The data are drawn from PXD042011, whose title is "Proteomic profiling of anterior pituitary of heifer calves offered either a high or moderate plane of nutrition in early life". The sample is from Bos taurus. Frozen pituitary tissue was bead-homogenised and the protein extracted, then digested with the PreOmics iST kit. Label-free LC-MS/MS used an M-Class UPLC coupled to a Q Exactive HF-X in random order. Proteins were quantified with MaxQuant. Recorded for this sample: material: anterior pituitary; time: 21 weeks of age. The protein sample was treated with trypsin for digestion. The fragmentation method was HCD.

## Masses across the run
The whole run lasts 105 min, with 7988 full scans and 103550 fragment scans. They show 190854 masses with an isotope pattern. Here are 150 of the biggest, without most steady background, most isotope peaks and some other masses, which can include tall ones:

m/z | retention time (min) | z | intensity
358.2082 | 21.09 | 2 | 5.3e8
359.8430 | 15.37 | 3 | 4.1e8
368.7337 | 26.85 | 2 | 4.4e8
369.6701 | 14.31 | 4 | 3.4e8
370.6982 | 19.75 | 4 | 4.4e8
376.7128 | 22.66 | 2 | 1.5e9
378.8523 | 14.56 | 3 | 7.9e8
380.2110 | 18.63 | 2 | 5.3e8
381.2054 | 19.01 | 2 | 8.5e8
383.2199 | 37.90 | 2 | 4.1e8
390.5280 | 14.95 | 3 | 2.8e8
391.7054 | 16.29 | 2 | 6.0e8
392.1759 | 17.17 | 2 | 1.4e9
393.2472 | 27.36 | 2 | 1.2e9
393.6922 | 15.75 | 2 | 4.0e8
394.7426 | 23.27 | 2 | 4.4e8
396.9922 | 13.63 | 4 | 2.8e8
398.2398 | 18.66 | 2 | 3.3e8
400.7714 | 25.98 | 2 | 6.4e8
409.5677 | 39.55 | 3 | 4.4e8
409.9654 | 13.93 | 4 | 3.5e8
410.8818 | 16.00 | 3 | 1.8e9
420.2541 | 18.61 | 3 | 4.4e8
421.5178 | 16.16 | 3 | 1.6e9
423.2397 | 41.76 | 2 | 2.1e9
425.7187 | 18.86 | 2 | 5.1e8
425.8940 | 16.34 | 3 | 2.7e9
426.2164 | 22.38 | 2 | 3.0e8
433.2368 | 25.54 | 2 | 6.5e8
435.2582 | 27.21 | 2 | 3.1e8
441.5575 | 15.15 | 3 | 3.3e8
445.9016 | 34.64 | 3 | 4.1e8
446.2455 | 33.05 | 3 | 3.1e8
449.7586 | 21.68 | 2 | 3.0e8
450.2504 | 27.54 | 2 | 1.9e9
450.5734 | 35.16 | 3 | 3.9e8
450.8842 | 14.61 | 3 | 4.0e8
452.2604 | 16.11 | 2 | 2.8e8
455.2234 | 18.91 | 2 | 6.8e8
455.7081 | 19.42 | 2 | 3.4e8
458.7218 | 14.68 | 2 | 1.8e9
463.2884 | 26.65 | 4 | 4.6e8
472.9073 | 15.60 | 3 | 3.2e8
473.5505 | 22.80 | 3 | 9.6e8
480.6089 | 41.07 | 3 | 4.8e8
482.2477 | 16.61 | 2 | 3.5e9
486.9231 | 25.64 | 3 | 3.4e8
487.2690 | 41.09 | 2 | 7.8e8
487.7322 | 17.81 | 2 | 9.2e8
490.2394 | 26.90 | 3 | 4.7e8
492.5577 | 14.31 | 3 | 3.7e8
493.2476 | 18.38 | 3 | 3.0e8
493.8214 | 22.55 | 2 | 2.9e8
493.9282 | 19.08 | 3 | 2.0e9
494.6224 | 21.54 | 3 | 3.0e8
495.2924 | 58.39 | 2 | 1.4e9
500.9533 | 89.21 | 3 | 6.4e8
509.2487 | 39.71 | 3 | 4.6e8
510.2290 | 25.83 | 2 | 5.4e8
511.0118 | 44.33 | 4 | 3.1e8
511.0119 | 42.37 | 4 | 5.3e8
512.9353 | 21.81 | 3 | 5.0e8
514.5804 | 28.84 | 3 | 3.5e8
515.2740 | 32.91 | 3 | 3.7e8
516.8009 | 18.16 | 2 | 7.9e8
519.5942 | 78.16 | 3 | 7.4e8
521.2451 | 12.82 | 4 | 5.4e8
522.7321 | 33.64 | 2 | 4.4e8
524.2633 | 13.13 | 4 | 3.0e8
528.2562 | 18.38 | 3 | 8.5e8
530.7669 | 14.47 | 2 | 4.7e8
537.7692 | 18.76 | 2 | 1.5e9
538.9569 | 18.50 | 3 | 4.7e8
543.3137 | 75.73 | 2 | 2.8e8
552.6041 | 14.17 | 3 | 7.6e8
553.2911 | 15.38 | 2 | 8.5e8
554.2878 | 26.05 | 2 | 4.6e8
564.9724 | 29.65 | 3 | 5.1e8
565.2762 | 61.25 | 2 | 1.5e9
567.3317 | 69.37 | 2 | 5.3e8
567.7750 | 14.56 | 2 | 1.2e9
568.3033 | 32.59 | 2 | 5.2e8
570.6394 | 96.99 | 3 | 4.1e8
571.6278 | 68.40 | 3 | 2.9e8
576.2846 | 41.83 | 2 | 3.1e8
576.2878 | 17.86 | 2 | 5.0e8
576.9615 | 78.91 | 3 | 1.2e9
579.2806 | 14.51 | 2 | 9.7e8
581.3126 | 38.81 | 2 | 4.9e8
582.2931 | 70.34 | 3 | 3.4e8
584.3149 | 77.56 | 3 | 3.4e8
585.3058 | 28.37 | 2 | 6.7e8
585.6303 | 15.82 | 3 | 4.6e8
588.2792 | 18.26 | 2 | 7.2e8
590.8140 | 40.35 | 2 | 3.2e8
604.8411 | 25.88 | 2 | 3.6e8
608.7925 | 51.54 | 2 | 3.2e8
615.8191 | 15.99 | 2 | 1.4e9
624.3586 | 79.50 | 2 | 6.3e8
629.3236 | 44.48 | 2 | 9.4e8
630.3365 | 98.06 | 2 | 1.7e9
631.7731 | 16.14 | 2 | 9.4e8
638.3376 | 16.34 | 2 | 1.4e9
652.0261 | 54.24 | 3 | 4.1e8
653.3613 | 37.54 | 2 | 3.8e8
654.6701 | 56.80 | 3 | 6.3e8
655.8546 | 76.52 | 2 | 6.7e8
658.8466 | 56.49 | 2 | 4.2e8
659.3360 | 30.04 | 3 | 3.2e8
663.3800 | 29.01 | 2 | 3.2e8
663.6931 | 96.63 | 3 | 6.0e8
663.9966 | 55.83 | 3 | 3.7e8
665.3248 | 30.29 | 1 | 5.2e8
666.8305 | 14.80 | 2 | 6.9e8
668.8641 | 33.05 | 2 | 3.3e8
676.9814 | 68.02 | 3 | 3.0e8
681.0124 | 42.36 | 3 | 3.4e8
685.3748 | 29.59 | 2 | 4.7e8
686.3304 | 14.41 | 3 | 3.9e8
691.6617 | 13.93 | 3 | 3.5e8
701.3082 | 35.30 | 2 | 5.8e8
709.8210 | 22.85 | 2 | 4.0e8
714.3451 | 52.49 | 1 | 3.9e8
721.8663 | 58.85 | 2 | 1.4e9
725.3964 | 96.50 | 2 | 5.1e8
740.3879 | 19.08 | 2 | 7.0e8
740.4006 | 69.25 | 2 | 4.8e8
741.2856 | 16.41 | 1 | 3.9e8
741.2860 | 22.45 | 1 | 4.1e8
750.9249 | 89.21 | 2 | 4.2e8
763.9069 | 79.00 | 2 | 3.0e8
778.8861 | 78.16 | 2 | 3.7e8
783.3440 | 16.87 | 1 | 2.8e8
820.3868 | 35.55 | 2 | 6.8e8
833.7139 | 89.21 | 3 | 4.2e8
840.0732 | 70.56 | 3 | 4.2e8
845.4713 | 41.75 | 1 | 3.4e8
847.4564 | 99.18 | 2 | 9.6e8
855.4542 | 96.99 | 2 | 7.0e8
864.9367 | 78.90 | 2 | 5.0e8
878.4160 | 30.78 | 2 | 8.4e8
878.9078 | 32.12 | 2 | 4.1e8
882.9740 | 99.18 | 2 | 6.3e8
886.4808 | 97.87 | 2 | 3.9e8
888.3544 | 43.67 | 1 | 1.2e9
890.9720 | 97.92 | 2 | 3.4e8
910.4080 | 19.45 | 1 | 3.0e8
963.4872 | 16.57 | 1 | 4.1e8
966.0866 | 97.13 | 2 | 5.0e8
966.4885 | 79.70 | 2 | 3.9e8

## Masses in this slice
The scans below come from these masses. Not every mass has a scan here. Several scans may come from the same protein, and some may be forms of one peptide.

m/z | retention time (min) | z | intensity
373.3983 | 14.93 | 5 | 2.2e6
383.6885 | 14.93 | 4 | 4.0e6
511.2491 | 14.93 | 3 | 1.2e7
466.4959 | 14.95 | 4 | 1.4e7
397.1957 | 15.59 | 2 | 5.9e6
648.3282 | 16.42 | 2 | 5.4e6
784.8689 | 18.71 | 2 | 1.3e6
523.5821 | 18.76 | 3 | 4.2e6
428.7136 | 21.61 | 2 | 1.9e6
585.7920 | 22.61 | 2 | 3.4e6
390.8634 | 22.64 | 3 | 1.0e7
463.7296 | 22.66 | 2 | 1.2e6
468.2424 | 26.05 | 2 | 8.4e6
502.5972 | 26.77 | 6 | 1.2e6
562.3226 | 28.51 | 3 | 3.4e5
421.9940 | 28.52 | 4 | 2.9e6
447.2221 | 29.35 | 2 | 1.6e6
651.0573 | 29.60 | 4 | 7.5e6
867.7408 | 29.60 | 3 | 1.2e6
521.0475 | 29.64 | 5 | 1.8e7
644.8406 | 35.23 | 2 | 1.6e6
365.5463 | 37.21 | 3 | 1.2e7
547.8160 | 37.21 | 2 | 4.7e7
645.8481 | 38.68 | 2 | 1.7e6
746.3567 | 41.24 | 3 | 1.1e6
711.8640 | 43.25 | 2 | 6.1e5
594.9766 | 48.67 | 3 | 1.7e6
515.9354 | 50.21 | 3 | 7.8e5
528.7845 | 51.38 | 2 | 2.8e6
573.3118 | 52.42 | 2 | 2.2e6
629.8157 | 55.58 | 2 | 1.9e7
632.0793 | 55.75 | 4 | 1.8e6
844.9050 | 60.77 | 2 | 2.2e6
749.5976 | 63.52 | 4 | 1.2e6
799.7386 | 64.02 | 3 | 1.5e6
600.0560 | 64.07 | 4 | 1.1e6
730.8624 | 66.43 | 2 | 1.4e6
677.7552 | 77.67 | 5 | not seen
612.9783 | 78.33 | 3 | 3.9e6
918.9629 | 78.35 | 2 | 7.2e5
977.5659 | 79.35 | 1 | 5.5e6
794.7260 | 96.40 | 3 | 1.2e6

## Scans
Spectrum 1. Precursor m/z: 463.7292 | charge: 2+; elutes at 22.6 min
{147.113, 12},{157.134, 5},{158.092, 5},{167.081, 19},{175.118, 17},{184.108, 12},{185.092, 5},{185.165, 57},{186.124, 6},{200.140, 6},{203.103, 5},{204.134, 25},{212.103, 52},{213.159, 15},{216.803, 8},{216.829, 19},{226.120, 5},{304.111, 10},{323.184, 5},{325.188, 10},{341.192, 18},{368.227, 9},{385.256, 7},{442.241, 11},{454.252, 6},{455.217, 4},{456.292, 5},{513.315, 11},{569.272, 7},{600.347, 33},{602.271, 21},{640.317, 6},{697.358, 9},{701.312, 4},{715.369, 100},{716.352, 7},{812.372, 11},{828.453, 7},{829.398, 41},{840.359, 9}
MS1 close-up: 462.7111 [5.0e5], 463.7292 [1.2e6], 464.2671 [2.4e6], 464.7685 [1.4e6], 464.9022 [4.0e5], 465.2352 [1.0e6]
Fragment matches: 147.113 (y1) | 184.108 (a2) | 186.124 (y2-18) | 204.134 (y2) | 212.103 (b2) | 323.184 (y3-18) | 325.188 (b3) | 341.192 (y3) | 442.241 (y4) | 455.217 (prec-17^2) | 602.271 (y5) | 812.372 (y7-17) | 829.398 (y7)
Peptide: PNLC(+57.02)THGK (very strong, 99%)
Source protein: Fibrillin-1 (FBN1, P98133)

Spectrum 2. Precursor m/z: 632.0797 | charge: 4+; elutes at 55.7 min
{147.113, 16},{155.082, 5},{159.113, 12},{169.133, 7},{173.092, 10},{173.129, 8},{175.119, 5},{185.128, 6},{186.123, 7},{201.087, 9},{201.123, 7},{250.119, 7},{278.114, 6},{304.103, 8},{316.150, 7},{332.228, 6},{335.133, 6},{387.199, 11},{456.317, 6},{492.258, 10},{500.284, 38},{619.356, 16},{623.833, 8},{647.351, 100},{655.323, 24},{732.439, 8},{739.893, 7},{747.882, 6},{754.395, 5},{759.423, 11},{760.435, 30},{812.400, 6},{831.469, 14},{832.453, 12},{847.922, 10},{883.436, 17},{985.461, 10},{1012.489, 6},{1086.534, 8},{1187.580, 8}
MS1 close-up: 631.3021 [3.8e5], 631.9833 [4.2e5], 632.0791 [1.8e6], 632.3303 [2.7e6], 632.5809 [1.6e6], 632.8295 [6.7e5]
Fragment matches: 147.113 (y1) | 173.092 (int(AE-28)) | 185.128 (int(IA)) | 186.123 (int(GK)) | 201.087 (int(AE)) | 332.228 (y3) | 387.199 (b3) | 492.258 (y4) | 500.284 (b4) | 619.356 (a5) | 647.351 (b5) | 655.323 (y5) | 732.439 (a6) | 739.893 (b14-18^2) | 747.882 (y13^2) | 754.395 (y6) | 760.435 (b6) | 812.400 (y14^2) | 831.469 (b7) | 847.922 (y15^2) | 883.436 (y16^2) | 1012.489 (y8-17) | 1086.534 (y9) | 1187.580 (y10)
Peptide: RTELFIAAEGIHTGQFVYC(+57.02)GKK (very strong, 99%)
Source protein: Large ribosomal subunit protein uL2 (RPL8, Q3T0S6)

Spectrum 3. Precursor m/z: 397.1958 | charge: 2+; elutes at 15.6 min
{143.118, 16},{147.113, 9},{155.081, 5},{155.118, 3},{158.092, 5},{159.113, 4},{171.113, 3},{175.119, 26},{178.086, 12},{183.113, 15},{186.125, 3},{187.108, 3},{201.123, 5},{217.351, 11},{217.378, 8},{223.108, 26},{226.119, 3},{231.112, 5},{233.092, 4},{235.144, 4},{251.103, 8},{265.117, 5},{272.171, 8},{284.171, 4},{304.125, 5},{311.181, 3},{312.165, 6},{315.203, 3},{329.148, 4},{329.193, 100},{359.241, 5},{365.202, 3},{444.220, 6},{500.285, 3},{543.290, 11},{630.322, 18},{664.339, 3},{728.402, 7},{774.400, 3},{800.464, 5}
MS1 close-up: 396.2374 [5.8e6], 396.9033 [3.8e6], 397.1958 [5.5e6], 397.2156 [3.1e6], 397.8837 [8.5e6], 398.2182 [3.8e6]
Fragment matches: 155.081 (int(PG)) | 158.092 (y1-17) | 159.113 (int(SV-28)) | 175.119 (y1) | 187.108 (int(SV)) | 223.108 (a2) | 233.092 (b2-18) | 251.103 (b2) | 311.181 (y3-18) | 312.165 (y3-17) | 329.193 (y3) | 444.220 (y4) | 543.290 (y5) | 630.322 (y6)
Peptide: YSVDPGR (very strong, 99%)
Source protein: Neutral cholesterol ester hydrolase 1 (NCEH1, Q1JQE6)

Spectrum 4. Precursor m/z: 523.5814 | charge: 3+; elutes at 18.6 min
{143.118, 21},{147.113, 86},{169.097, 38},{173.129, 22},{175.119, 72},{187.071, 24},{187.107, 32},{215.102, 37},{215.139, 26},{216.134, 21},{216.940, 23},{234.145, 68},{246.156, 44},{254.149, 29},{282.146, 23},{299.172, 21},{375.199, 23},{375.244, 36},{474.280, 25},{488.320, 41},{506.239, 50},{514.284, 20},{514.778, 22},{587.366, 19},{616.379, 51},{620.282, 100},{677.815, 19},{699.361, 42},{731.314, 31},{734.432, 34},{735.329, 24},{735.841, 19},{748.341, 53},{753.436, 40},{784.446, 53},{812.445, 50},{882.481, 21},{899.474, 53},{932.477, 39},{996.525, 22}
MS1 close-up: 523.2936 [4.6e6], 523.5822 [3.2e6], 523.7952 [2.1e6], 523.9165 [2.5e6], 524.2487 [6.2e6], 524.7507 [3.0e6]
Fragment matches: 175.119 (y1) | 187.107 (a2) | 215.102 (b2) | 488.320 (y4) | 616.379 (y5) | 677.815 (y11^2) | 735.329 (y12^2) | 753.436 (y6) | 882.481 (y7) | 996.525 (y8)
Peptide: VDNDENEHQLSLR (very strong, 99%)
Source protein: Nucleophosmin (NPM1, Q3T160)
Looks chimeric with: EGLQNMEAR, 2+, precursor 524.25. Ions: 187.071 (b2) | 246.156 (y2) | 375.199 (y3) | 506.239 (y4) | 620.282 (y5) | 748.341 (y6)

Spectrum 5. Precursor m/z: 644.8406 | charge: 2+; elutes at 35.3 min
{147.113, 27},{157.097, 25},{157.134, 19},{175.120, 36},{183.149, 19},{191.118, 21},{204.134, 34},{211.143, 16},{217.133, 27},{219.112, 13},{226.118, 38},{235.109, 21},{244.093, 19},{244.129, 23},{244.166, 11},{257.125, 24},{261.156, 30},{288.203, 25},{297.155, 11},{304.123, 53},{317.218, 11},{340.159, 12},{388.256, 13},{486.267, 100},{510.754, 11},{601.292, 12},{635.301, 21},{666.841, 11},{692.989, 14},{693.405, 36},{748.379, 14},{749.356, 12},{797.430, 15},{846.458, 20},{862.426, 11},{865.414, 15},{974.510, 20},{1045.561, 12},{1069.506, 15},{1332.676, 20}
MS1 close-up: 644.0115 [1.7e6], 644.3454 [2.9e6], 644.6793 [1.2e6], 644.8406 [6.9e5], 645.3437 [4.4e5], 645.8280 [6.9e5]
Fragment matches: 147.113 (y1) | 157.097 (b2) | 204.134 (y2) | 226.118 (b3-18) | 244.129 (b3) | 297.155 (b4-18) | 317.218 (y3) | 388.256 (y4) | 846.458 (y8) | 974.510 (y9) | 1045.561 (y10)
Peptide: GVSAQDTELALGK (very strong, 99%)
Source protein: Threonine aldolase 1 (THA1, F1MVX8)

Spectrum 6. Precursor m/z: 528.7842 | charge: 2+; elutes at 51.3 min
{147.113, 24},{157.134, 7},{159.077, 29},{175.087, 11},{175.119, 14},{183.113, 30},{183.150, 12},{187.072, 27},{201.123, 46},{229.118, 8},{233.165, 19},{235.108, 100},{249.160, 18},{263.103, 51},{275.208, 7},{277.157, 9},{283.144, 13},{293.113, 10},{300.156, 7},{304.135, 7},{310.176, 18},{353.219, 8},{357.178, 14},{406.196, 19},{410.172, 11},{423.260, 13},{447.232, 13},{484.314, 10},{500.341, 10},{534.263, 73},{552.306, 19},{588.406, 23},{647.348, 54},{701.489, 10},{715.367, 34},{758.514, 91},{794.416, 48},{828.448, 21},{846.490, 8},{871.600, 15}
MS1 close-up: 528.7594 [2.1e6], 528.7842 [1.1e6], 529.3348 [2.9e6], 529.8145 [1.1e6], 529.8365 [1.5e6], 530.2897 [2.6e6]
Fragment matches: 147.113 (y1) | 201.123 (a2) | 229.118 (b2) | 310.176 (y2) | 423.260 (y3) | 552.306 (y4) | 715.367 (y5) | 828.448 (y6)
Peptide: EVLYELYK (very strong, 99%)
Source protein: V-type proton ATPase subunit C 1 (ATP6V1C1, P21282)
Looks chimeric with: DAIGISLLKK, 2+, precursor 529.33. Ions: 187.072 (b2) | 275.208 (y2) | 300.156 (b3) | 357.178 (b4) | 588.406 (y5) | 701.489 (y6) | 758.514 (y7) | 871.600 (y8)

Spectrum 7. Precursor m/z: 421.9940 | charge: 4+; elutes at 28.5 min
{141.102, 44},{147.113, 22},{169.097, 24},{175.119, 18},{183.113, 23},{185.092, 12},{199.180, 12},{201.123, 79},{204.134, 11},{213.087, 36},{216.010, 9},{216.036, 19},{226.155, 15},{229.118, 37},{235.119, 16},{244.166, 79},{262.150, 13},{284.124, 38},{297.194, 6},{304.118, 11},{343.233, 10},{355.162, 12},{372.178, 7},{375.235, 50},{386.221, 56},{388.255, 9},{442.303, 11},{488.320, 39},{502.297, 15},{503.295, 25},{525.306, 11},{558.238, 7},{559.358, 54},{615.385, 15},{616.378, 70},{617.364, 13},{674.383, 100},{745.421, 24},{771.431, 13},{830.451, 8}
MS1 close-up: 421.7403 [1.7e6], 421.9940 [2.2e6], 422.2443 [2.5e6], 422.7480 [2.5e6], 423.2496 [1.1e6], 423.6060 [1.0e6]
Fragment matches: 147.113 (y1) | 201.123 (a2) | 226.155 (y2-18) | 229.118 (b2) | 244.166 (y2) | 297.194 (int(KPA)) | 343.233 (y3) | 372.178 (int(PHH)) | 442.303 (y4) | 525.306 (b5) | 830.451 (b8)
Peptide: DIKPAAPHHYLVVPK (very strong, 99%)
Source protein: Adenosine 5'-monophosphoramidase HINT3 (HINT3, Q2YDJ4)

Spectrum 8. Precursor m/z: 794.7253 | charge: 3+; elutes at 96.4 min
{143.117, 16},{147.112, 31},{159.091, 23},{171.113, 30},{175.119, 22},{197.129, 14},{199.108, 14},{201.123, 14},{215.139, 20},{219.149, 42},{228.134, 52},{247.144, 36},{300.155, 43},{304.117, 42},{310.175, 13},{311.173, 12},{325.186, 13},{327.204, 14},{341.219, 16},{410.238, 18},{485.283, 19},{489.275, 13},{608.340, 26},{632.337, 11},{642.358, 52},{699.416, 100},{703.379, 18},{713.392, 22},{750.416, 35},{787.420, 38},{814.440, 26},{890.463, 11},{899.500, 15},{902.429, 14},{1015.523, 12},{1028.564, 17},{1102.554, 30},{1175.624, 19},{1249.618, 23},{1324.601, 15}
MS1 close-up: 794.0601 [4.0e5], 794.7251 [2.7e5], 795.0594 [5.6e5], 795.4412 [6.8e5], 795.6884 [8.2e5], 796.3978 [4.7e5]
Fragment matches: 175.119 (y1) | 219.149 (a2) | 247.144 (b2) | 642.358 (y5) | 713.392 (y6) | 814.440 (y7) | 1324.601 (b11)
Peptide: VFVFDVMHEGYLMTAPEIQR (strong, 90%)
Source protein: Peroxisomal carnitine O-octanoyltransferase (CROT, O19094)

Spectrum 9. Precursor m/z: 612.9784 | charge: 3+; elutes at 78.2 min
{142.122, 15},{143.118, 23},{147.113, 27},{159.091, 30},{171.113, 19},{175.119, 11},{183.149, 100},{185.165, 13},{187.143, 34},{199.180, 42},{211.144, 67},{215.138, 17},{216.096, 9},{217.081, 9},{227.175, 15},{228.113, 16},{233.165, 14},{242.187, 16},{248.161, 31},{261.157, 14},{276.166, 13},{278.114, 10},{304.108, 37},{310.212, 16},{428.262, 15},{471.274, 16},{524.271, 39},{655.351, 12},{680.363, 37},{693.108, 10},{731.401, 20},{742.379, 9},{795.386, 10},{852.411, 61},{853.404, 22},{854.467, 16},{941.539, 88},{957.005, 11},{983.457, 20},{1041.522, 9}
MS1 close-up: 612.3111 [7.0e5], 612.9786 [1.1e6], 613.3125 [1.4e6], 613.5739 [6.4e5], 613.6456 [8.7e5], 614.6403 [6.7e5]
Fragment matches: 147.113 (y1) | 159.091 (immonium W) | 242.187 (b2) | 248.161 (y2) | 428.262 (b3) | 524.271 (y4) | 680.363 (y6) | 795.386 (y7) | 852.411 (y8) | 853.404 (y15-18^2) | 854.467 (b7) | 983.457 (y9)
Peptide: LKWPLSEMGDGVFETK (very strong, 99%)
Source protein: Glyoxalase domain-containing protein 4 (GLOD4, A0AAF6DM94)

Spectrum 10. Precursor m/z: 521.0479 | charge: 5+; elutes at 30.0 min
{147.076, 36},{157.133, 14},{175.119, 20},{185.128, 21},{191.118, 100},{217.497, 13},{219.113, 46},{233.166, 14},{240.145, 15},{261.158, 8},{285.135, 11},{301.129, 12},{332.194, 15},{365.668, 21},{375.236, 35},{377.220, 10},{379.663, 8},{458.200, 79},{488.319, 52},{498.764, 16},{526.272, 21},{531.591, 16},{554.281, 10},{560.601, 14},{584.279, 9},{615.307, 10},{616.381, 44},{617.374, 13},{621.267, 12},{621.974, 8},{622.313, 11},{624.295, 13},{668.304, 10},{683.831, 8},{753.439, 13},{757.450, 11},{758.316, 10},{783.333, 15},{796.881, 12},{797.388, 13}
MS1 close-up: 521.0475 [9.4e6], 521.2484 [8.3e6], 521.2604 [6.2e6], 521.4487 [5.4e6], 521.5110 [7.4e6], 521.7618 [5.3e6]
Compared with scan 4, this peptide measures about 1032.48 Da heavier. Shared peaks include that scan's y1, y4, y5 and y6.
Fragment matches: 175.119 (y1) | 285.135 (int(HF)) | 301.129 (int(YH)) | 375.236 (y3) | 377.220 (y6^2) | 379.663 (b6^2) | 458.200 (b4) | 488.319 (y4) | 498.764 (y8^2) | 554.281 (y9-18^2) | 615.307 (y15^3) | 616.381 (y5) | 621.267 (b5) | 624.295 (b10^2) | 753.439 (y6) | 758.316 (b6)
Peptide: ADRDYHFKVDNDENEHQLSLR (very strong, 99%)
Source protein: Nucleophosmin (NPM1, Q3T160)

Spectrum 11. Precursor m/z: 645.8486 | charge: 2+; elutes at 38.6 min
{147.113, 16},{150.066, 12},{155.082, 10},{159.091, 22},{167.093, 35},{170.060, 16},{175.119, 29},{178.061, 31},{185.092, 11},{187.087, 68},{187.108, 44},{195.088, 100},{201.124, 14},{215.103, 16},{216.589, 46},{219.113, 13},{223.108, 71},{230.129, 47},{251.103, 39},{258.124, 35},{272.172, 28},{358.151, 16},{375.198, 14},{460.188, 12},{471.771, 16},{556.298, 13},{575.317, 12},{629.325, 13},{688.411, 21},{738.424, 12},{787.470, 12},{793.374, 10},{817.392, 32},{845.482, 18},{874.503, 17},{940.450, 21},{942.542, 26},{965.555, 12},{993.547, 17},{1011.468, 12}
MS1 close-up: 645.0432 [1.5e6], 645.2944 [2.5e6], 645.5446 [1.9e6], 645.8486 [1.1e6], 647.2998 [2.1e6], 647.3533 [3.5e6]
Fragment matches: 147.113 (y1) | 187.108 (a2) | 215.103 (b2) | 375.198 (y3) | 575.317 (y5) | 688.411 (y6) | 787.470 (y7) | 874.503 (y8)
Peptide: DVTTSVLTVNNK (very strong, 99%)
Source protein: Glycine N-methyltransferase (GNMT, A0ABI0P0W8)
Looks chimeric with: LQTRPAAPSAPGTGQLTLR, 3+, precursor 645.70. Ions: 175.119 (y1) | 738.424 (b7) | 845.482 (y8) | 942.542 (y9) | 993.547 (b10)

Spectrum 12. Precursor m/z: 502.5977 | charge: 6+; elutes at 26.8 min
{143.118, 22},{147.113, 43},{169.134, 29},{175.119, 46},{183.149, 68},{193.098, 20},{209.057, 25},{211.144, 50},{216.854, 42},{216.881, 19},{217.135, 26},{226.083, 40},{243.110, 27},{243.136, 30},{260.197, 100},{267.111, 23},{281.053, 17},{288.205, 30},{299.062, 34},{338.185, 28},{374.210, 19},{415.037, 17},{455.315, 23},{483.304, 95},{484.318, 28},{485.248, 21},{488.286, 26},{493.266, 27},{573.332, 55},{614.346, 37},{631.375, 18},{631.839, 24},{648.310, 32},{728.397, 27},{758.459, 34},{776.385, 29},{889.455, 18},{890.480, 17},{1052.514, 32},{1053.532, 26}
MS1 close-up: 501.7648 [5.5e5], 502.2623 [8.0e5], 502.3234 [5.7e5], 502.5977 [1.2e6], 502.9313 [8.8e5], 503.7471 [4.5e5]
Fragment matches: 175.119 (y1) | 288.205 (y2) | 483.304 (b5) | 573.332 (y5) | 614.346 (b6) | 728.397 (b7) | 758.459 (y7) | 1052.514 (b10-17)
Peptide: VRGVAMNP(+15.99)VEHPFGGGNHQHIGKPSTIR with an M+2 precursor (weak, 45%); alternatively VRGVAMNPVEHP(+15.99)FGGGNHQHIGKPSTIR with an M+2 precursor (very weak, 30%)
Source protein: Large ribosomal subunit protein uL2 (RPL8, Q3T0S6), if the peptide is right

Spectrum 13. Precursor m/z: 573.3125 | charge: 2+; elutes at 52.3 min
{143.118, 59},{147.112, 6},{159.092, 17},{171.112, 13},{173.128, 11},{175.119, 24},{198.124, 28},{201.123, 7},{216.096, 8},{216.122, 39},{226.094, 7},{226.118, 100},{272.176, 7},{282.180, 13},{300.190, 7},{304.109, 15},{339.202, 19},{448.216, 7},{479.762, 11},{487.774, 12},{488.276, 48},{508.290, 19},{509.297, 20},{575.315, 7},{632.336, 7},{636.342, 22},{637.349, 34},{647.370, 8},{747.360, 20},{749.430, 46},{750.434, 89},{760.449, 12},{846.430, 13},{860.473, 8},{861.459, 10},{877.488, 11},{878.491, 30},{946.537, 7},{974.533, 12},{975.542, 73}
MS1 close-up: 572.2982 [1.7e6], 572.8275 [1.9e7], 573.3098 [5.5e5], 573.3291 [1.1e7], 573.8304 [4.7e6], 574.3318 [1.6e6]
Fragment matches: 175.119 (y1) | 282.180 (b3-18) | 300.190 (b3) | 448.216 (y4) | 632.336 (y6) | 747.360 (y7) | 846.430 (y8)
Peptide: VSLVDLAGSER (strong, 90%)
Source protein: plus-end-directed kinesin ATPase (KIF1A, A0A3Q1M6P0)
Looks chimeric with: AVPQLQGYLR, 2+, precursor 572.83. Ions: 171.112 (b2) | 508.290 (y4) | 636.342 (y5) | 749.430 (y6) | 877.488 (y7)

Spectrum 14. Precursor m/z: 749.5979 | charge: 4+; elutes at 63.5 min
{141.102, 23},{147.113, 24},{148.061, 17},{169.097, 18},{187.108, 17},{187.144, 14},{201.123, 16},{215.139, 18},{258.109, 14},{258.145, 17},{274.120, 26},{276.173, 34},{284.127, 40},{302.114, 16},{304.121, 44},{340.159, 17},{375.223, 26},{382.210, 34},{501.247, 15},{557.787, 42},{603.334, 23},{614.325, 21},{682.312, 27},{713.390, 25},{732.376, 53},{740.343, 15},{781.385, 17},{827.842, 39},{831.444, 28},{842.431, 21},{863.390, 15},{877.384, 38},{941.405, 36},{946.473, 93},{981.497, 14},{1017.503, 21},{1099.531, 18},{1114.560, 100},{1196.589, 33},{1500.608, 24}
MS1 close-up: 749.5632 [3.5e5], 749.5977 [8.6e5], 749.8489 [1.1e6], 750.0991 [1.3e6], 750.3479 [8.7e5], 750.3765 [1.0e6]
Fragment matches: 141.102 (int(PA-28)) | 147.113 (y1) | 169.097 (int(PA)) | 258.145 (y2-18) | 274.120 (a2) | 302.114 (b2) | 375.223 (y3) | 382.210 (int(PGVQ)) | 557.787 (y10^2) | 603.334 (y5) | 732.376 (y6) | 827.842 (b14^2) | 831.444 (y7) | 877.384 (b15^2) | 941.405 (b16^2) | 946.473 (y8) | 1017.503 (y9) | 1114.560 (y10) | 1500.608 (b12)
Peptide: DWDWRETGTEHSPGVQPADVEEVVEK (strong, 90%)
Source protein: Mth938 domain-containing protein (AAMDC, Q32PA8)

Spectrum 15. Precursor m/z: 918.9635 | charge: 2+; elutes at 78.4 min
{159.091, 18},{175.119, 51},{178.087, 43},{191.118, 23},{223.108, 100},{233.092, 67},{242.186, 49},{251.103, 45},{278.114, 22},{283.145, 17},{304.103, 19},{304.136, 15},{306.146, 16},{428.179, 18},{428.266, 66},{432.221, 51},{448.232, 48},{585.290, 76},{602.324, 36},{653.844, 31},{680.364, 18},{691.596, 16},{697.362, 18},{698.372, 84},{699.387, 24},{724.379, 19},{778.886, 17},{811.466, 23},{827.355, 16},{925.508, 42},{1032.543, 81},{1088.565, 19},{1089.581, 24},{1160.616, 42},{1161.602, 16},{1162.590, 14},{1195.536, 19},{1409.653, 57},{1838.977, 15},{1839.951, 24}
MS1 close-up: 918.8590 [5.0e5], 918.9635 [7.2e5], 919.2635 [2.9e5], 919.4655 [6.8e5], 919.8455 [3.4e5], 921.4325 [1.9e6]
The same neutral mass as scan 9, in a different charge state and at about the same time. Shared peaks include that scan's b2, b3 and y6.
Fragment matches: 159.091 (immonium W) | 242.186 (b2) | 428.266 (b3) | 680.364 (y6) | 1409.653 (y13)
Peptide: LKWPLSEMGDGVFETK (weak, 60%)
Source protein: Glyoxalase domain-containing protein 4 (GLOD4, A0AAF6DM94), if the peptide is right

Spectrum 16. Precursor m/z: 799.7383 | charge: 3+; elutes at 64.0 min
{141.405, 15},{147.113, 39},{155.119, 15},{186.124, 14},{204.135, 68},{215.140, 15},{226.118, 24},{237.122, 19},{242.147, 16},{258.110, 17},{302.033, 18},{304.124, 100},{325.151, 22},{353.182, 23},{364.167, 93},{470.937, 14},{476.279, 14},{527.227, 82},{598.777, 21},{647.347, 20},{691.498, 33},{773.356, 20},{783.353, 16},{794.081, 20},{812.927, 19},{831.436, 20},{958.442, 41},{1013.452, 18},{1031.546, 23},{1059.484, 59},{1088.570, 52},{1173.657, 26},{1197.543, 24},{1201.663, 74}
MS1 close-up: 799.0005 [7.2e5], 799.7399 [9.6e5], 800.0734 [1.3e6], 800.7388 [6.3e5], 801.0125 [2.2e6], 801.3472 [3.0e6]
Compared with scan 2, this peptide measures about 128.10 Da lighter. Shared peaks include scan 2's b5 and y1. Shifted by that mass: scan 2's y3 to 204.135 (y2 here), y4 to 364.167 (y3 here), y5 to 527.227 (y4 here), y9 to 958.442 (y8 here), y10 to 1059.484 (y9 here).
Fragment matches: 147.113 (y1) | 186.124 (y2-18) | 204.135 (y2) | 258.110 (int(AEG)) | 364.167 (y3) | 527.227 (y4) | 598.777 (y10^2) | 647.347 (b5) | 773.356 (y6) | 812.927 (b15^2) | 958.442 (y8) | 1031.546 (b9) | 1059.484 (y9) | 1088.570 (b10) | 1173.657 (a11) | 1201.663 (b11)
Peptide: RTELFIAAEGIHTGQFVYC(+57.02)GK (very strong, 99%)
Source protein: Large ribosomal subunit protein uL2 (RPL8, Q3T0S6)

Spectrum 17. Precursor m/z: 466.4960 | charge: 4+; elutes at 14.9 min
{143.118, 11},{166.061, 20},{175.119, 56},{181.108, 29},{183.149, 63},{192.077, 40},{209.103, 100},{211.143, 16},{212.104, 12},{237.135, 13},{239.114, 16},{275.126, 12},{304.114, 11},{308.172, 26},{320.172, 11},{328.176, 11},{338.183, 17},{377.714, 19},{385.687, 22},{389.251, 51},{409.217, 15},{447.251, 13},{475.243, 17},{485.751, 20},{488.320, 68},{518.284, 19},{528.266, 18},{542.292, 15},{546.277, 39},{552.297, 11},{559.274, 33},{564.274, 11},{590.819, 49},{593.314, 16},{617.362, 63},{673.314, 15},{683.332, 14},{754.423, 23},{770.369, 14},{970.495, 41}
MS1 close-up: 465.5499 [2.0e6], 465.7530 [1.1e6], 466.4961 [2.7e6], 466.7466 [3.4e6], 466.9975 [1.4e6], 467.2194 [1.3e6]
Fragment matches: 175.119 (y1) | 181.108 (a2) | 183.149 (int(PI-28)) | 209.103 (b2) | 211.143 (int(PI)) | 237.135 (int(HV)) | 239.114 (int(TH)) | 275.126 (int(HH)) | 308.172 (b3) | 320.172 (int(HVT-18)) | 338.183 (int(HVT)) | 377.714 (y6^2) | 389.251 (y3) | 409.217 (b4) | 475.243 (int(HVTH)) | 485.751 (y8^2) | 488.320 (y4) | 518.284 (a5) | 528.266 (b5-18) | 542.292 (y9^2) | 546.277 (b5) | 552.297 (y14^3) | 564.274 (int(PISEH)) | 590.819 (y10^2) | 617.362 (y5) | 683.332 (b6) | 754.423 (y6) | 970.495 (y8)
Peptide: AHVTHHPISEHEVTLR (very strong, 99%)
Source protein: MHC class I antigen (A0A7T8G3W5)

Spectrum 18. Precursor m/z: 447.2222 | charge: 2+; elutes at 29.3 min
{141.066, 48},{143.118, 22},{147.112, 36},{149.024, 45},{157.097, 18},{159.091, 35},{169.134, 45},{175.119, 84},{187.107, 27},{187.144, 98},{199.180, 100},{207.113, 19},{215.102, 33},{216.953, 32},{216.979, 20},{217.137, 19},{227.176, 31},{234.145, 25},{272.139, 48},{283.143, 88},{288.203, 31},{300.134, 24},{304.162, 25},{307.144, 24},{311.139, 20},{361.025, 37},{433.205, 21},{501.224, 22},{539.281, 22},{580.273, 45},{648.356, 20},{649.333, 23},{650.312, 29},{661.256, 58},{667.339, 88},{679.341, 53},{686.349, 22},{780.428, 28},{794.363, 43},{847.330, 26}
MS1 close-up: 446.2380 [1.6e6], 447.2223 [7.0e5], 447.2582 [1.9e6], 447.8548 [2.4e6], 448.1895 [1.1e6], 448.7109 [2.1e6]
Fragment matches: 175.119 (y1) | 187.107 (a2) | 215.102 (b2) | 304.162 (y2) | 433.205 (y3) | 580.273 (y4) | 679.341 (y5) | 794.363 (y6)
Peptide: VDVFEER (very strong, 99%)
Source protein: Thiopurine S-methyltransferase (TPMT, Q17QQ2)

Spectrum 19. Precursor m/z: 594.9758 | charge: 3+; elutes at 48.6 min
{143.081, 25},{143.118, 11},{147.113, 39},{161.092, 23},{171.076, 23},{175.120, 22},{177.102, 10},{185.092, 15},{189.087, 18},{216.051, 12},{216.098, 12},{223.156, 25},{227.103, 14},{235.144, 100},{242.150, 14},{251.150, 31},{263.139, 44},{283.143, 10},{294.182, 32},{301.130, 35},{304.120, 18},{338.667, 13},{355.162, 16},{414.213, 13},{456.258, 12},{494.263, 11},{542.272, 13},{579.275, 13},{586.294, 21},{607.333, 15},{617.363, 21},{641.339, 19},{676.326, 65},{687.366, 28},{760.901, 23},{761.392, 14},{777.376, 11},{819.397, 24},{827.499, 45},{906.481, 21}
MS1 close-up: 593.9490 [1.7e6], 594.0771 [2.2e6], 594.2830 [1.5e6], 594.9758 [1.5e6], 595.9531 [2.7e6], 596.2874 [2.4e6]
Fragment matches: 147.113 (y1) | 235.144 (a2) | 263.139 (b2) | 355.162 (int(PEQ)) | 456.258 (y4) | 687.366 (y12^2) | 760.901 (y13^2) | 906.481 (y8)
Peptide: VYFPEQIHDVVHATK (strong, 90%)
Source protein: Neutral cholesterol ester hydrolase 1 (NCEH1, Q1JQE6)
Looks chimeric with: YHIQVC(+57.02)TTTPC(+57.02)MLR, 3+, precursor 593.95. Ions: 175.120 (y1) | 301.130 (b2) | 414.213 (b3) | 542.272 (b4) | 579.275 (y4) | 641.339 (b5) | 676.326 (y5) | 777.376 (y6)

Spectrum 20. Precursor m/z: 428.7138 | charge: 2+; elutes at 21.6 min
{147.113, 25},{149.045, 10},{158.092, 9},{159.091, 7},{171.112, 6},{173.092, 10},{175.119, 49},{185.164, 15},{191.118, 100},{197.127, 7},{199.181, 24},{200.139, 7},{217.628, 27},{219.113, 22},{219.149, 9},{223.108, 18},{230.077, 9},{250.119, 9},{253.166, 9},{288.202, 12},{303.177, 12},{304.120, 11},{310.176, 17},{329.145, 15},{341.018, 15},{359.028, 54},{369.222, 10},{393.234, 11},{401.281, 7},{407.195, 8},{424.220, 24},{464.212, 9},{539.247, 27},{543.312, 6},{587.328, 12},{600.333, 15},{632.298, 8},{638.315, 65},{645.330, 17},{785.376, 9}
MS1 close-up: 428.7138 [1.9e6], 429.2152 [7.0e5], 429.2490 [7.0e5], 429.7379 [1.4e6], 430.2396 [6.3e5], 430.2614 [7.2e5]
Fragment matches: 147.113 (y1) | 191.118 (a2) | 219.113 (b2) | 230.077 (int(DN)) | 310.176 (y2) | 329.145 (int(VDN)) | 407.195 (y3-17) | 424.220 (y3) | 539.247 (y4) | 638.315 (y5) | 785.376 (y6)
Peptide: AFVDNYK (very strong, 99%)
Source protein: Active breakpoint cluster region-related protein (ABR, A6QNS3)

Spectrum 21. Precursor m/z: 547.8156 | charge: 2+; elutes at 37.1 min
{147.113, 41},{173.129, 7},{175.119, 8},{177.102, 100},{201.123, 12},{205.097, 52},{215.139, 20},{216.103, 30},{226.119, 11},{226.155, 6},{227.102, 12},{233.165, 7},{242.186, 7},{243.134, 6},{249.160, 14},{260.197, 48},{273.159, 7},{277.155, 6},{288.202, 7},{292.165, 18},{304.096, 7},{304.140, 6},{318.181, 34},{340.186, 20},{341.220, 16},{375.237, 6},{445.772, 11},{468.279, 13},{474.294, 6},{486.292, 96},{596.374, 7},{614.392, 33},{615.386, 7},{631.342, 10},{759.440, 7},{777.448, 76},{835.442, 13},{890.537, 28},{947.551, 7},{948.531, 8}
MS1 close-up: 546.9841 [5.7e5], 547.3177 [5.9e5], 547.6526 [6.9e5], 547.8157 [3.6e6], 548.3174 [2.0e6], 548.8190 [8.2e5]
Fragment matches: 147.113 (y1) | 177.102 (a2) | 205.097 (b2) | 215.139 (int(EL-28)) | 226.155 (int(KP)) | 227.102 (int(PE)) | 242.186 (y2-18) | 243.134 (int(EL)) | 249.160 (int(IY-28)) | 260.197 (y2) | 277.155 (int(IY)) | 292.165 (int(YK)) | 318.181 (b3) | 340.186 (int(PEL)) | 445.772 (y7^2) | 468.279 (y4-18) | 486.292 (y4) | 596.374 (y5-18) | 614.392 (y5) | 759.440 (y6-18) | 777.448 (y6) | 835.442 (b7) | 890.537 (y7)
Peptide: GFIYKPELK (very strong, 99%)
Source protein: Fibrillin-1 (FBN1, P98133)

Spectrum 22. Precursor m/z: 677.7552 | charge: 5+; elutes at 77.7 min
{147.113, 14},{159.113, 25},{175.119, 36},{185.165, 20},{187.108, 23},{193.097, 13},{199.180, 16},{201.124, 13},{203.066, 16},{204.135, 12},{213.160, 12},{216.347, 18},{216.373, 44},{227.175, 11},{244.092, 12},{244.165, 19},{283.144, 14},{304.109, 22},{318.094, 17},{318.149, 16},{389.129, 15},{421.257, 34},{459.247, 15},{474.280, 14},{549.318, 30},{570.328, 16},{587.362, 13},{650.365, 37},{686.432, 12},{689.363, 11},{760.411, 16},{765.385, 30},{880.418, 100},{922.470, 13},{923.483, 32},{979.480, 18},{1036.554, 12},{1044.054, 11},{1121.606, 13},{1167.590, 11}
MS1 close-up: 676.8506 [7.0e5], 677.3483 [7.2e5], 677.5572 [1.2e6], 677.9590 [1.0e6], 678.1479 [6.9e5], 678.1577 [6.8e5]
Fragment matches: 175.119 (y1) | 283.144 (a2) | 421.257 (y3) | 549.318 (y4) | 650.365 (y5) | 765.385 (y6) | 880.418 (y7) | 979.480 (y8) | 1121.606 (b20^2)
Peptide: YFHTAVSRPGLREPLFITVGYVDDTQFVR with an M+1 precursor (strong, 90%)
Source protein: MHC class I antigen (A0A7T8G3W5)

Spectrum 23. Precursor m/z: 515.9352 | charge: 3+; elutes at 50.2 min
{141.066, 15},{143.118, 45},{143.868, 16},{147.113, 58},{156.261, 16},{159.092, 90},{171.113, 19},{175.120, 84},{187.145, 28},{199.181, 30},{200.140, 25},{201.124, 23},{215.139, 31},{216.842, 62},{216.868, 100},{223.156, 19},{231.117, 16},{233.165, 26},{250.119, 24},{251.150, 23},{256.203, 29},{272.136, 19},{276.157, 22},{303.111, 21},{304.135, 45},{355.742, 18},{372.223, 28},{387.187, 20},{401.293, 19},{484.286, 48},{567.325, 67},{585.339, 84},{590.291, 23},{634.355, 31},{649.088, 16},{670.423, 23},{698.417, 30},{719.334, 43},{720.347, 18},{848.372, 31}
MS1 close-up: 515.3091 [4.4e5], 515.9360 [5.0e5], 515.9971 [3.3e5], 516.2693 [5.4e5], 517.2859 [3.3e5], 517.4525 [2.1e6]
Fragment matches: 147.113 (y1) | 159.092 (immonium W) | 272.136 (b2) | 276.157 (y2) | 387.187 (y3-17) | 484.286 (b4) | 567.325 (b5-18) | 585.339 (b5) | 590.291 (y4) | 670.423 (a6) | 698.417 (b6) | 719.334 (y5) | 848.372 (y6)
Peptide: DRVLTLEEWQEK (very strong, 99%)
Source protein: Thiopurine S-methyltransferase (TPMT, Q17QQ2)

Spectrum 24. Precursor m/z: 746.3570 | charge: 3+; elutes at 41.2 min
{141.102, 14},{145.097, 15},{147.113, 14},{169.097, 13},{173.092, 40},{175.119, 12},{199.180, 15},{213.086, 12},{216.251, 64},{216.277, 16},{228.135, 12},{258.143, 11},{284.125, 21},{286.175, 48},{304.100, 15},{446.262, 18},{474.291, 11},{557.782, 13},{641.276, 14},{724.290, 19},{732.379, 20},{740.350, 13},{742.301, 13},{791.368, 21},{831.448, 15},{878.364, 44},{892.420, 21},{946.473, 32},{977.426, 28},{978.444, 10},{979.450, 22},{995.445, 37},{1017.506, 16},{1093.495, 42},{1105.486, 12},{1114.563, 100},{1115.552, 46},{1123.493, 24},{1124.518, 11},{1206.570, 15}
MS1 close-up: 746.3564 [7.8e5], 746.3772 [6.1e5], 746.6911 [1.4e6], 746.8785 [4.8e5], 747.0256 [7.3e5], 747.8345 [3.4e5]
Compared with scan 14, the neutral mass is about 758.31 Da lighter. Recurring here: that scan's y1, y6, y7, y8, y9, y10 and y10^2. Shifted by that mass: that scan's b12 to 742.301 (b7 here).
Fragment matches: 141.102 (int(PA-28)) | 147.113 (y1) | 169.097 (int(PA)) | 213.086 (b2-18) | 228.135 (int(VQ)) | 258.143 (y2-18) | 284.125 (int(PAD)) | 474.291 (y4) | 557.782 (y10^2) | 641.276 (int(PADVEE)) | 724.290 (b7-18) | 732.379 (y6) | 740.350 (prec-18^3) | 742.301 (b7) | 831.448 (y7) | 878.364 (b9-18) | 946.473 (y8) | 977.426 (b10-18) | 995.445 (b10) | 1017.506 (y9) | 1105.486 (b11-18) | 1114.563 (y10) | 1123.493 (b11)
Peptide: ETGTEHSPGVQPADVEEVVEK (strong, 90%)
Source protein: Mth938 domain-containing protein (AAMDC, Q32PA8)
Looks chimeric with: TALINSTGEEVAMR, 2+, precursor 746.38. Ions: 173.092 (b2) | 175.119 (y1) | 286.175 (b3) | 791.368 (y7) | 892.420 (y8) | 979.450 (y9) | 1093.495 (y10) | 1115.552 (b11)

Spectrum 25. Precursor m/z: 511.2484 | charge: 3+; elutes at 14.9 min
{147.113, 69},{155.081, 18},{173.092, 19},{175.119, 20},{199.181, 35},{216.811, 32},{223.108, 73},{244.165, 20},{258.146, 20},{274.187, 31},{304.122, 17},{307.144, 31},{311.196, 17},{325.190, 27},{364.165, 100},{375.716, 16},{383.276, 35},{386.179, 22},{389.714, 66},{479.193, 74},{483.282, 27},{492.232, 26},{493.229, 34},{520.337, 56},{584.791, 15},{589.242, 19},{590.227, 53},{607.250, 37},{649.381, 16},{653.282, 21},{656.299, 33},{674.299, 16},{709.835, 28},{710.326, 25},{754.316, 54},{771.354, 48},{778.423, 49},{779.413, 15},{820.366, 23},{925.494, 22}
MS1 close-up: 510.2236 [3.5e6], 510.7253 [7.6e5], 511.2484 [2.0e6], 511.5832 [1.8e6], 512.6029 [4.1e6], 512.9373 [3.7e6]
Fragment matches: 147.113 (y1) | 199.181 (a2) | 307.144 (y2) | 325.190 (b5^2) | 364.165 (y3) | 383.276 (b3) | 389.714 (b6^2) | 479.193 (y4) | 520.337 (b4) | 584.791 (b9^2) | 589.242 (y5-18) | 590.227 (y5-17) | 607.250 (y5) | 649.381 (b5) | 653.282 (y10^2) | 709.835 (y11^2) | 754.316 (y6) | 778.423 (b6) | 925.494 (b7)
Peptide: ILRHEEFQDGC(+57.02)K (very strong, 99%)
Source protein: Glyoxalase domain-containing protein 4 (GLOD4, A0AAF6DM94)

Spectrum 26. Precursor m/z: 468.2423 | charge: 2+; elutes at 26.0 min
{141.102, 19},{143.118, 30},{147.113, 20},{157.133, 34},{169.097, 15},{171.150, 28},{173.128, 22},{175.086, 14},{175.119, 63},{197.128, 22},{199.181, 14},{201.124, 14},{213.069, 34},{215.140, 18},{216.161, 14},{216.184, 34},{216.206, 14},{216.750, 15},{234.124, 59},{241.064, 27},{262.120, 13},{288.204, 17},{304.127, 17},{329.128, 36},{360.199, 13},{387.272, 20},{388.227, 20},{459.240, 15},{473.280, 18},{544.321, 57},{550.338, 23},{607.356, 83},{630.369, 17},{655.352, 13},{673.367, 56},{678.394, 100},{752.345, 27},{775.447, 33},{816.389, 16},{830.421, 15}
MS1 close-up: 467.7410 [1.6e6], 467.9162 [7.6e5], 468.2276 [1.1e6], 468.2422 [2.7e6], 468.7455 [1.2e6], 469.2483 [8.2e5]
Fragment matches: 175.119 (y1) | 288.204 (y2) | 329.128 (b3) | 387.272 (y3) | 388.227 (y7^2) | 459.240 (prec-18^2) | 550.338 (y4) | 607.356 (y5) | 678.394 (y6) | 775.447 (y7)
Peptide: C(+57.02)PAGYVLR (very strong, 99%)
Source protein: Fibrillin-1 (FBN1, P98133)

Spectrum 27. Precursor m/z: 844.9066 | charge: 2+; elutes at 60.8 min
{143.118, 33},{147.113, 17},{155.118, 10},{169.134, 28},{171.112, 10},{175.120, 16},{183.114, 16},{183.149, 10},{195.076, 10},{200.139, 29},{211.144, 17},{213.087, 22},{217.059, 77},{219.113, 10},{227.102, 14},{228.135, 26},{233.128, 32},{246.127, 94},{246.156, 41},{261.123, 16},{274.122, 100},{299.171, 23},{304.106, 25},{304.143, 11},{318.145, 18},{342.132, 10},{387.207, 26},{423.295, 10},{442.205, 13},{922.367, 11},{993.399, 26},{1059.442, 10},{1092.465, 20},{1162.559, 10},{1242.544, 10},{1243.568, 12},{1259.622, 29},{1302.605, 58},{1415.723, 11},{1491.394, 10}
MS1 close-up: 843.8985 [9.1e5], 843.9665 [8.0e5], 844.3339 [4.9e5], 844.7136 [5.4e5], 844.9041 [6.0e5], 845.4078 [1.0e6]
Fragment matches: 147.113 (y1) | 246.127 (a2) | 274.122 (b2) | 387.207 (b3) | 423.295 (int(LPLV)) | 922.367 (y8) | 993.399 (y9) | 1092.465 (y10) | 1302.605 (y12)
Peptide: C(+57.02)ILPLVASGDEEEEK (strong, 90%)
Source protein: Endoplasmic reticulum lectin (ERLEC1, A0AAA9SSZ3)

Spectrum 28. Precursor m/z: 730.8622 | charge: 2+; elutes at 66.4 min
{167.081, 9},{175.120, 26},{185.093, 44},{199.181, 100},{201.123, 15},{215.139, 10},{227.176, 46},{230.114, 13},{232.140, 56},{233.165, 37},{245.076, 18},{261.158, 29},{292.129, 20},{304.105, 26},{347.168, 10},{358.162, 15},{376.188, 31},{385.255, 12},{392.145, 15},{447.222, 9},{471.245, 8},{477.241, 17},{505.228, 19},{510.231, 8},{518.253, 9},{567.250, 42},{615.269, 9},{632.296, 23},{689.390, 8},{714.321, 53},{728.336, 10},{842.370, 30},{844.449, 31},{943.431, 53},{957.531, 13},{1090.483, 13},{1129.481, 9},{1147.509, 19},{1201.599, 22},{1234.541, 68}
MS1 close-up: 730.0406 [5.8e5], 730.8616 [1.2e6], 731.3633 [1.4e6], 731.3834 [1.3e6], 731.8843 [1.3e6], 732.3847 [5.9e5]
Fragment matches: 175.120 (y1) | 199.181 (a2) | 201.123 (int(LS)) | 227.176 (b2) | 230.114 (int(TQ)) | 232.140 (y2) | 292.129 (int(SGF)) | 347.168 (y3) | 510.231 (y4) | 567.250 (y5) | 714.321 (y6) | 842.370 (y7) | 943.431 (y8) | 1090.483 (y9) | 1147.509 (y10) | 1234.541 (y11)
Peptide: LLSGFTQFGYDGR (very strong, 99%)
Source protein: MHC class I antigen (A0A7T8G3W5)

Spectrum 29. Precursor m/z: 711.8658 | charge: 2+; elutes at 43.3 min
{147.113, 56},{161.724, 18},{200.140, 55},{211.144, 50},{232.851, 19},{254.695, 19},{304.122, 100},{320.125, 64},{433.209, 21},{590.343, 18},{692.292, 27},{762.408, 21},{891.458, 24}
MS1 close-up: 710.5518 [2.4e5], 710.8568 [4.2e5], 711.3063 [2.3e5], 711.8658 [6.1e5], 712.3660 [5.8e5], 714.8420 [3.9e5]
Fragment matches: 147.113 (y1) | 320.125 (b3) | 433.209 (b4) | 762.408 (y7) | 891.458 (y8)
Peptide: DGFLVEVSEGSRK (strong, 90%)
Source protein: Active breakpoint cluster region-related protein (ABR, A6QNS3)

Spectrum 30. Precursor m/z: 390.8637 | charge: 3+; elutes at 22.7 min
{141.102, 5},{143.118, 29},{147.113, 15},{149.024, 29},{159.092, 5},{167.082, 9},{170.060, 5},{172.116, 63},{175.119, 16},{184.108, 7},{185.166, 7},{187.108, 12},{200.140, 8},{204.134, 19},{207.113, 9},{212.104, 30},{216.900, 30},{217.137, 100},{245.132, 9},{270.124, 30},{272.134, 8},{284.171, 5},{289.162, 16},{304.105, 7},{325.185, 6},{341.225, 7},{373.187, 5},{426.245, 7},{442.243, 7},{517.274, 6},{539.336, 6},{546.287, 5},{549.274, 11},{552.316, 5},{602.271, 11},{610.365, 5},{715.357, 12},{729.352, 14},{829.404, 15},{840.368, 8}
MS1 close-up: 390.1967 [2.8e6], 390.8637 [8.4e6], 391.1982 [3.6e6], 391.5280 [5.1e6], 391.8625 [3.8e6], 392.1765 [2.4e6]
Relative to scan 1, the neutral mass is about 244.13 Da heavier. The two peak together, so the shorter may have broken off the longer in the ion source. The peaks in common include that scan's y1, y2, y4, y5 and y7.
Fragment matches: 147.113 (y1) | 187.108 (y2-17) | 204.134 (y2) | 217.137 (a2) | 245.132 (b2) | 325.185 (int(IPN)) | 442.243 (y4) | 602.271 (y5) | 715.357 (y6) | 729.352 (b6) | 829.404 (y7)
Peptide: MIPNLC(+57.02)THGK (very strong, 99%)
Source protein: Fibrillin-1 (FBN1, P98133)

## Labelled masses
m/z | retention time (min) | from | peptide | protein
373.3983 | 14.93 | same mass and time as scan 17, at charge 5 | AHVTHHPISEHEVTLR | MHC class I antigen (A0A7T8G3W5)
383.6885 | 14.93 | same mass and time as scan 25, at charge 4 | ILRHEEFQDGC(+57.02)K | GLOD4
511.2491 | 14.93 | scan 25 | ILRHEEFQDGC(+57.02)K | GLOD4
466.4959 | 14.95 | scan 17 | AHVTHHPISEHEVTLR | MHC class I antigen (A0A7T8G3W5)
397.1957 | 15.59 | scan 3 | YSVDPGR | NCEH1
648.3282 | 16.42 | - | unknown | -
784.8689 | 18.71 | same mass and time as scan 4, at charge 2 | VDNDENEHQLSLR | NPM1
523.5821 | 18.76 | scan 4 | VDNDENEHQLSLR | NPM1
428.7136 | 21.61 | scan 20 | AFVDNYK | ABR
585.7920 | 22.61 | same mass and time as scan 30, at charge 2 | MIPNLC(+57.02)THGK | FBN1
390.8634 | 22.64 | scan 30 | MIPNLC(+57.02)THGK | FBN1
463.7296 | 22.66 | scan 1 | PNLC(+57.02)THGK | FBN1
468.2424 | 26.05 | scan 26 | C(+57.02)PAGYVLR | FBN1
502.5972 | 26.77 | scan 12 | VRGVAMNP(+15.99)VEHPFGGGNHQHIGKPSTIR with an M+2 precursor (only a guess) | RPL8, if the peptide is right
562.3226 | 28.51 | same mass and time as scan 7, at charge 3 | DIKPAAPHHYLVVPK | HINT3
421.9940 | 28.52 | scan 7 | DIKPAAPHHYLVVPK | HINT3
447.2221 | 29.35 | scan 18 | VDVFEER | TPMT
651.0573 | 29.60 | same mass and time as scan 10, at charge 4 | ADRDYHFKVDNDENEHQLSLR | NPM1
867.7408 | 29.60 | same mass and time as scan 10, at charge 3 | ADRDYHFKVDNDENEHQLSLR | NPM1
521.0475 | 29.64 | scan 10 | ADRDYHFKVDNDENEHQLSLR | NPM1
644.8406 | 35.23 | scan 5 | GVSAQDTELALGK | THA1
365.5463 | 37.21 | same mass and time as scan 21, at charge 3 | GFIYKPELK | FBN1
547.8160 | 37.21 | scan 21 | GFIYKPELK | FBN1
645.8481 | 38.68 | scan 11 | DVTTSVLTVNNK | GNMT
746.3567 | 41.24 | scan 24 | ETGTEHSPGVQPADVEEVVEK | AAMDC
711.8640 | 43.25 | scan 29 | DGFLVEVSEGSRK | ABR
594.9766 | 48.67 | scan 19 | VYFPEQIHDVVHATK | NCEH1
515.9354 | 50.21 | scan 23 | DRVLTLEEWQEK | TPMT
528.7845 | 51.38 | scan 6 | EVLYELYK | ATP6V1C1
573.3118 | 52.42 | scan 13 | VSLVDLAGSER | KIF1A
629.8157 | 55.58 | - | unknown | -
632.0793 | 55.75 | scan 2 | RTELFIAAEGIHTGQFVYC(+57.02)GKK | RPL8
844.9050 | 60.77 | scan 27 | C(+57.02)ILPLVASGDEEEEK | ERLEC1
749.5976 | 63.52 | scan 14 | DWDWRETGTEHSPGVQPADVEEVVEK | AAMDC
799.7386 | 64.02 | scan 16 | RTELFIAAEGIHTGQFVYC(+57.02)GK | RPL8
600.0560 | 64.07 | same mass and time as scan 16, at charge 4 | RTELFIAAEGIHTGQFVYC(+57.02)GK | RPL8
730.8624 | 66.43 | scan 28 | LLSGFTQFGYDGR | MHC class I antigen (A0A7T8G3W5)
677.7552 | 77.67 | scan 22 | YFHTAVSRPGLREPLFITVGYVDDTQFVR with an M+1 precursor | MHC class I antigen (A0A7T8G3W5)
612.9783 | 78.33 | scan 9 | LKWPLSEMGDGVFETK | GLOD4
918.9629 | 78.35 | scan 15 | LKWPLSEMGDGVFETK (uncertain) | GLOD4, if the peptide is right
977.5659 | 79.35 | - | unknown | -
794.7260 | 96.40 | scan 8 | VFVFDVMHEGYLMTAPEIQR | CROT

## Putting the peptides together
- Scans 1, 21, 26 and 30: 4 peptides of Fibrillin-1 (FBN1, P98133). These scans cover residues 795-803, 1034-1043 and 2232-2239 of its 2871 residues.
- Scans 2 and 16: 2 peptides of Large ribosomal subunit protein uL2 (RPL8, Q3T0S6). These scans cover residues 72-93 of its 257 residues. Scan 12 may belong here too.
- Scans 3 and 19: 2 peptides of Neutral cholesterol ester hydrolase 1 (NCEH1, Q1JQE6). These scans cover residues 153-167 and 178-184 of its 408 residues.
- Scans 4 and 10: 2 peptides of Nucleophosmin (NPM1, Q3T160). These scans cover residues 25-45 of its 294 residues.
- Scans 9 and 25: 2 peptides of Glyoxalase domain-containing protein 4 (GLOD4, A0AAF6DM94). These scans cover residues 31-42 and 103-118 of its 339 residues. Scan 15 may belong here too.
- Scans 14 and 24: 2 peptides of Mth938 domain-containing protein (AAMDC, Q32PA8). These scans cover residues 35-60 of its 122 residues.
- Scans 17, 22 and 28: 3 peptides of MHC class I antigen (A0A7T8G3W5). These scans cover residues 28-56, 130-142 and 208-223 of its 357 residues.
- Scans 18 and 23: 2 peptides of Thiopurine S-methyltransferase (TPMT, Q17QQ2). These scans cover residues 21-32 and 220-226 of its 245 residues.
- Scans 20 and 29: 2 peptides of Active breakpoint cluster region-related protein (ABR, A6QNS3). These scans cover residues 186-192 and 305-317 of its 859 residues.